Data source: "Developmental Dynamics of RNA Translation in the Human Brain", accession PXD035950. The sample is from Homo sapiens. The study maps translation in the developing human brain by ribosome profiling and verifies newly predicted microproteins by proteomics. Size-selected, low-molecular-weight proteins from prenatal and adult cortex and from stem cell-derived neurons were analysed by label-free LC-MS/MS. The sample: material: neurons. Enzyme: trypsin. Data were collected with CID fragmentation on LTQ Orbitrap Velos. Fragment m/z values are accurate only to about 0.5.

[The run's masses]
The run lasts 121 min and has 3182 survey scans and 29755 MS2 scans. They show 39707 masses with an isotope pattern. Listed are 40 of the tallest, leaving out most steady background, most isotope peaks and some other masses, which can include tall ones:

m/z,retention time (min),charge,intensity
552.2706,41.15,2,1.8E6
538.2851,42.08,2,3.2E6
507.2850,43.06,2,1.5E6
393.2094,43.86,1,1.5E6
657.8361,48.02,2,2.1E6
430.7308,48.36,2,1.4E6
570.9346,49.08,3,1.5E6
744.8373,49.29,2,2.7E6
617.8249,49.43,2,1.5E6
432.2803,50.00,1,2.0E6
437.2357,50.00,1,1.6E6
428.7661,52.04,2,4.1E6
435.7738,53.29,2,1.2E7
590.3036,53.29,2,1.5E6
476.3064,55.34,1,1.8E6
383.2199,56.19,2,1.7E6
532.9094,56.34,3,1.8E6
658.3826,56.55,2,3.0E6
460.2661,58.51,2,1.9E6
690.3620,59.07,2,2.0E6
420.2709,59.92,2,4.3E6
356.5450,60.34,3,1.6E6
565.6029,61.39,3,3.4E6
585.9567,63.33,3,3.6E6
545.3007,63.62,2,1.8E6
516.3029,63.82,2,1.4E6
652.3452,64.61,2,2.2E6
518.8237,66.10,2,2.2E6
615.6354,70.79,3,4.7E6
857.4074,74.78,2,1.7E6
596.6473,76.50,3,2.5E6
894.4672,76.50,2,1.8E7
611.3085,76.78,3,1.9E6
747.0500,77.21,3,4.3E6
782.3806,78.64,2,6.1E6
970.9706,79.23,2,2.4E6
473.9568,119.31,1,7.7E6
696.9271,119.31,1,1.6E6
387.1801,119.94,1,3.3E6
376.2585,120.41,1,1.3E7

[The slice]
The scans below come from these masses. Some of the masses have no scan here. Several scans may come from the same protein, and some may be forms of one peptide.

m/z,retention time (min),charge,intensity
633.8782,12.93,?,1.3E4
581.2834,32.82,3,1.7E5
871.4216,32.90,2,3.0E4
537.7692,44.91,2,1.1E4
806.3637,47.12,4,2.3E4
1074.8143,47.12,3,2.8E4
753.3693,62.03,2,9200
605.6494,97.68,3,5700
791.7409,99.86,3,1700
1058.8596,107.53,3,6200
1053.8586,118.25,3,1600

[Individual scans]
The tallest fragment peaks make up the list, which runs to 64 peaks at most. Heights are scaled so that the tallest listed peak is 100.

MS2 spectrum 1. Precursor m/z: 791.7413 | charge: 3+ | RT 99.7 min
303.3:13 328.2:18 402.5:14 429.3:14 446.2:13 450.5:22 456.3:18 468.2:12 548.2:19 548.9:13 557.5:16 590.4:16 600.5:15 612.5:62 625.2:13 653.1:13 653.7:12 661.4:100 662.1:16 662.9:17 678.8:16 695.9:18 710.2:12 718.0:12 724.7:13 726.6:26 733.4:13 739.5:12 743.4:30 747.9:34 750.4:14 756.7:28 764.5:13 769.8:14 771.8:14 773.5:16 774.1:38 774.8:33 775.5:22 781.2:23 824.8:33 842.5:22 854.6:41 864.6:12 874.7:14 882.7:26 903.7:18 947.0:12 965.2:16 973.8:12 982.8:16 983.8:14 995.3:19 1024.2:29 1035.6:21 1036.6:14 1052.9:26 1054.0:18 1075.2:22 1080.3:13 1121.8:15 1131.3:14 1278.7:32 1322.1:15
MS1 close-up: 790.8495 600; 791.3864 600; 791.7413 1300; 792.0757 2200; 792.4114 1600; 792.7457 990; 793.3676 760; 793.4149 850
Ranked matches:
1. LSVEEFM[+15.9949]SLPELQQNPLVQR - 0.99
Protein: Calcineurin subunit B type 1 (PPP3R1, P63098)
Ion assignments:
303.3: y2
429.3: b4
612.5: y5
661.4: y11^2+
718.0: y12^2+
726.6: y6
824.8: b14^2+
854.6: y7
982.8: y8
1278.7: b11

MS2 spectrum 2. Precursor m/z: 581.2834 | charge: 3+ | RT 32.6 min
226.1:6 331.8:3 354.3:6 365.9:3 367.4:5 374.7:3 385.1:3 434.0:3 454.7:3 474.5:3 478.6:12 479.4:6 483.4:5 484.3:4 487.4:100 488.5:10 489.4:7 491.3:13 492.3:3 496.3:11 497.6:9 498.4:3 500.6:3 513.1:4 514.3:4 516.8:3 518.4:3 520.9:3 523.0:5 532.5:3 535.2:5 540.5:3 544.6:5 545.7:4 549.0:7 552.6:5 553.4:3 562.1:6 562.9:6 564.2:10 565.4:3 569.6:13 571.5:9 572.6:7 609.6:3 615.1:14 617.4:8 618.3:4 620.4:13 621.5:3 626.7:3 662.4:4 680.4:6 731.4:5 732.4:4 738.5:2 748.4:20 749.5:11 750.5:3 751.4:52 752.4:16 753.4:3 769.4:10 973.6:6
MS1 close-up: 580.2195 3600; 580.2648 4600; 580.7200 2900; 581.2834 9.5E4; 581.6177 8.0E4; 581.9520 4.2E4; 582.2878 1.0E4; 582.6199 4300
Ranked matches:
1. EDLRPSAPQQEGEASK - 0.99
Protein: Gamma-synuclein (SNCG, O76070)
Ion assignments:
487.4: y9^2+
491.3: y5
492.3: y5 13C
496.3: b4-H2O
497.6: b9^2+
523.0: y10^2+
615.1: y12^2+
620.4: y6
621.5: y6 13C
680.4: b6-H2O
731.4: y7-NH3
748.4: y7
751.4: b7-H2O
769.4: b7
973.6: y9

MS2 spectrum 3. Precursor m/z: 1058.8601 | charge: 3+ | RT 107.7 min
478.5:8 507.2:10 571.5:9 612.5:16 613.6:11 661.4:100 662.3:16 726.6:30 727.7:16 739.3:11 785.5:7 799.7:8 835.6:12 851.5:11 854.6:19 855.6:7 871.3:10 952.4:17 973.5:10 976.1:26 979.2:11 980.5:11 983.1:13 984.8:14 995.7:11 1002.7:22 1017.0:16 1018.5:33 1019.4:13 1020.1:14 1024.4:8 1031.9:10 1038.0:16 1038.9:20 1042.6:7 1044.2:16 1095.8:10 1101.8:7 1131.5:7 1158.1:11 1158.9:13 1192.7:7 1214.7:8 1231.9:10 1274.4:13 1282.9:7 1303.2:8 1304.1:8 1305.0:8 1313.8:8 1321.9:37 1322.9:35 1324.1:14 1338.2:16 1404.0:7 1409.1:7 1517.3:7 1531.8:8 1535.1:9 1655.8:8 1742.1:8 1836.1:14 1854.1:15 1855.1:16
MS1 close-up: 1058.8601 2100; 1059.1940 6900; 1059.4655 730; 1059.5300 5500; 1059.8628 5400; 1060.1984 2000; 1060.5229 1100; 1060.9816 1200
Compared with scan 1, this peptide measures about 801.36 Da heavier. Recurring here: scan 1's y5, y6, y7 and y11^2+.
Ranked matches:
1. LDLDNSGSLSVEEFM[+15.9949]SLPELQQNPLVQR - 0.90
Protein: Calcineurin subunit B type 1 (PPP3R1, P63098)
Ion assignments:
571.5: b5
612.5: y5
661.4: y11^2+
726.6: y6
727.7: y6 13C
785.5: b8-NH3
854.6: y7
855.6: y7 13C
871.3: b16^2+
976.1: b18^2+
984.8: b10-H2O
1002.7: b10
1031.9: b19-H2O^2+
1038.0: y17^2+
1095.8: y9
1101.8: b11
1321.9: y11
1322.9: y11 13C
1836.1: b17-H2O
1854.1: b17
1855.1: b17 13C

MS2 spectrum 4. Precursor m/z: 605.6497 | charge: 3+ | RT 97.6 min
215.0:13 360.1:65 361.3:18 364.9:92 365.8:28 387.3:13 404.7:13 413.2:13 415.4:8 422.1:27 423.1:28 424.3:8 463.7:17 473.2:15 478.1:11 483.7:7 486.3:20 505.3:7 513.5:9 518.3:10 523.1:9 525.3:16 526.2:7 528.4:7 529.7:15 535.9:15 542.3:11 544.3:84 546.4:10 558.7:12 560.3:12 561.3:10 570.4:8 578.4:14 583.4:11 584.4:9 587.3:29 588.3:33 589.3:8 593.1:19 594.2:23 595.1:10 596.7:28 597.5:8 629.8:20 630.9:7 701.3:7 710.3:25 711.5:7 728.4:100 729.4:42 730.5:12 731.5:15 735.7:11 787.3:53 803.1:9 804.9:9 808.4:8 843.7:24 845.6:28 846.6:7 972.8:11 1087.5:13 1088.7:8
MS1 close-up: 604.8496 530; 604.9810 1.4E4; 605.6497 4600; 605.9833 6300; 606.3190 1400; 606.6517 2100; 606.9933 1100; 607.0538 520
Ranked matches:
1. EIPAW[+31.9898]VPFDPAAQITK - 0.35
Protein: Zinc-alpha-2-glycoprotein (AZGP1, P25311), if the peptide is right
Ion assignments:
364.9: y7^2+ or b6^2+
422.1: y8^2+
542.3: y5-H2O
544.3: y10^2+ or b9^2+
560.3: y5
593.1: b10^2+
594.2: y11^2+
710.3: b6-H2O or y7-H2O
728.4: y7 or b6
787.3: y14^2+
843.7: y15^2+ or y8
1087.5: b9 or y10

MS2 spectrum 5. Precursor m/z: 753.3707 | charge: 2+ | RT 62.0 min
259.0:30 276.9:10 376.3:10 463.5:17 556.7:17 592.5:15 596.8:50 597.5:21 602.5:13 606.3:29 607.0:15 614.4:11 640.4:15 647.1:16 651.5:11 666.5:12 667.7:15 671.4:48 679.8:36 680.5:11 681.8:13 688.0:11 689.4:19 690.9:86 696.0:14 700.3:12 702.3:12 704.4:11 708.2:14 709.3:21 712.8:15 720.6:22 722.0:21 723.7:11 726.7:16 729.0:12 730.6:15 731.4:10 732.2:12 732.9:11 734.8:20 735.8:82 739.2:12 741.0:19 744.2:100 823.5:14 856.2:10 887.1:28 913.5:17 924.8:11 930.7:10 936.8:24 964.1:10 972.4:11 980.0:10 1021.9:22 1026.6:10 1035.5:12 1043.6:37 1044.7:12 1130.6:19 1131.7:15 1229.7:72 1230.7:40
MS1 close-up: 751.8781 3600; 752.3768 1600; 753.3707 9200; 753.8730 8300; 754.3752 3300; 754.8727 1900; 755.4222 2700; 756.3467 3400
Ranked matches:
1. KLDLDNSGSLSVEE - 0.85
Protein: Calcineurin subunit B type 1 (PPP3R1, P63098)
Ion assignments:
376.3: y3
463.5: y4
679.8: b13^2+
720.6: y7
744.2: p-H2O^2+
913.5: b9-NH3
930.7: b9
1026.6: b10-NH3
1043.6: b10
1044.7: b10 13C
1130.6: b11
1131.7: b11 13C
1229.7: b12
1230.7: b12 13C

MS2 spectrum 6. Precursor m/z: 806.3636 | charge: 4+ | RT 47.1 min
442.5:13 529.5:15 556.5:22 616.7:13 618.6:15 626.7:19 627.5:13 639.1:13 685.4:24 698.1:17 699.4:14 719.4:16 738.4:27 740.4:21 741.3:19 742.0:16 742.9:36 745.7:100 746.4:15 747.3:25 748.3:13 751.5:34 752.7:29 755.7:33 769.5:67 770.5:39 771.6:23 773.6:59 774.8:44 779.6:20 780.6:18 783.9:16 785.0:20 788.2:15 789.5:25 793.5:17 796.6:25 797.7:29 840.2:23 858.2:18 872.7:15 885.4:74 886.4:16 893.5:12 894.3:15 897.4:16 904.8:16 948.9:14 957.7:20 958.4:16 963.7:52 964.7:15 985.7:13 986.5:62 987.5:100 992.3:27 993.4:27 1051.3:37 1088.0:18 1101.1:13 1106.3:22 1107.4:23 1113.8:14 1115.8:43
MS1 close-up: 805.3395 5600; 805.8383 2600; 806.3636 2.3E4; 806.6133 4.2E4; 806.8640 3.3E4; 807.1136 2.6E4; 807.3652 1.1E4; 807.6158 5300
Ranked matches: unknown

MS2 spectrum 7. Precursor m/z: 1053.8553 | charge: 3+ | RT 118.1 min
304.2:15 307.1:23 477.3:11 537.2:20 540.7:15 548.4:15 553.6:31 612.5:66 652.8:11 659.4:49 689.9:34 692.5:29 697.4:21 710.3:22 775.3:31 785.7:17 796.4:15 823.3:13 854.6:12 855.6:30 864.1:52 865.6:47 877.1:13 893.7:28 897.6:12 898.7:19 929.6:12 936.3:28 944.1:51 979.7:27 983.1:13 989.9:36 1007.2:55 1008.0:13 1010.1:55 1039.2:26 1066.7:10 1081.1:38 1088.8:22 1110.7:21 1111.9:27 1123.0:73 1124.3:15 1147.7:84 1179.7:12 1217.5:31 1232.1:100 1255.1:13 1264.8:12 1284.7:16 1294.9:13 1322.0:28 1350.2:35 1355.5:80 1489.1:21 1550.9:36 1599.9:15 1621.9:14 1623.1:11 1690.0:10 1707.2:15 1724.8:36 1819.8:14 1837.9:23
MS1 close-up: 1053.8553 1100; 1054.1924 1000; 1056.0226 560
Ranked matches:
1. LDLDNSGSLSVEEFMSLPELQQN[+0.9840]PLVQR - 0.35
2. LDLDNSGSLSVEEFMSLPELQQ[+0.9840]NPLVQR - 0.30
3. LDLDNSGSLSVEEFMSLPELQ[+0.9840]QNPLVQR - 0.15
Protein: Calcineurin subunit B type 1 (PPP3R1, P63098)
Ion assignments (first sequence):
612.5: y5
697.4: b7-H2O
855.6: y7
897.6: b9-H2O
1123.0: y19^2+
1179.7: y20^2+
1217.5: b22^2+
1724.8: b16
1819.8: b17-H2O
1837.9: b17

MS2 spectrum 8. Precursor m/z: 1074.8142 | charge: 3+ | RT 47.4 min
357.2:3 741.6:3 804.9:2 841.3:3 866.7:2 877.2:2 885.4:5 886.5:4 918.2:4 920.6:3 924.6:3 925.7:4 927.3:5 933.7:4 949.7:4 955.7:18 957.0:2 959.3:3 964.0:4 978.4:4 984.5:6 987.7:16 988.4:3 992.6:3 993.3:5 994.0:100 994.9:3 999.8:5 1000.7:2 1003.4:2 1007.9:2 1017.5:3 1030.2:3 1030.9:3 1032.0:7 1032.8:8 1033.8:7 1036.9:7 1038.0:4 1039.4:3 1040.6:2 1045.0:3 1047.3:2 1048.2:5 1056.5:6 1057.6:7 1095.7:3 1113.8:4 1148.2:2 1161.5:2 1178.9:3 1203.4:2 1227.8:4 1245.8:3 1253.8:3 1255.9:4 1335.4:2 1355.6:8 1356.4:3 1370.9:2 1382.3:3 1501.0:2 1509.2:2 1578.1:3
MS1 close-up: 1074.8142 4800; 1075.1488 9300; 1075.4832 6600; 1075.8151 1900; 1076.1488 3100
Ranked matches:
1. EDLRPSAPQQEGEASKEKEEVAEEAQSGGD with a sodium ion in place of a proton (+21.982 Da) (unlocalised) - 0.40
Protein: Gamma-synuclein (SNCG, O76070), if the peptide is right
Ion assignments:
357.2: y4
885.4: y9
955.7: y27^3+
984.5: y10
987.7: y28-H2O^3+
1227.8: y23^2+

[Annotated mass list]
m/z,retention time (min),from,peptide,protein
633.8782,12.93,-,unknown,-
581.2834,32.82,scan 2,EDLRPSAPQQEGEASK,SNCG
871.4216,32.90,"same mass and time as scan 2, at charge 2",EDLRPSAPQQEGEASK,SNCG
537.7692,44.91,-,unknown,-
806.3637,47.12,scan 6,unknown,-
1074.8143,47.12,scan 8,EDLRPSAPQQEGEASKEKEEVAEEAQSGGD with a sodium ion in place of a proton (+21.982 Da); the site is not settled (only a guess),"SNCG, if the peptide is right"
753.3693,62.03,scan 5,KLDLDNSGSLSVEE,PPP3R1
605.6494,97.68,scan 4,EIPAW[+31.9898]VPFDPAAQITK (only a guess),"AZGP1, if the peptide is right"
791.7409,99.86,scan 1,LSVEEFM[+15.9949]SLPELQQNPLVQR,PPP3R1
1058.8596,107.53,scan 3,LDLDNSGSLSVEEFM[+15.9949]SLPELQQNPLVQR,PPP3R1
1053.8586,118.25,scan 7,LDLDNSGSLSVEEFMSLPELQQN[+0.9840]PLVQR (site uncertain),PPP3R1

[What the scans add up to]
- Scans 1, 3, 5 and 7: 3 peptides of Calcineurin subunit B type 1 (PPP3R1, P63098). These scans cover residues 29-57 of its 170 residues.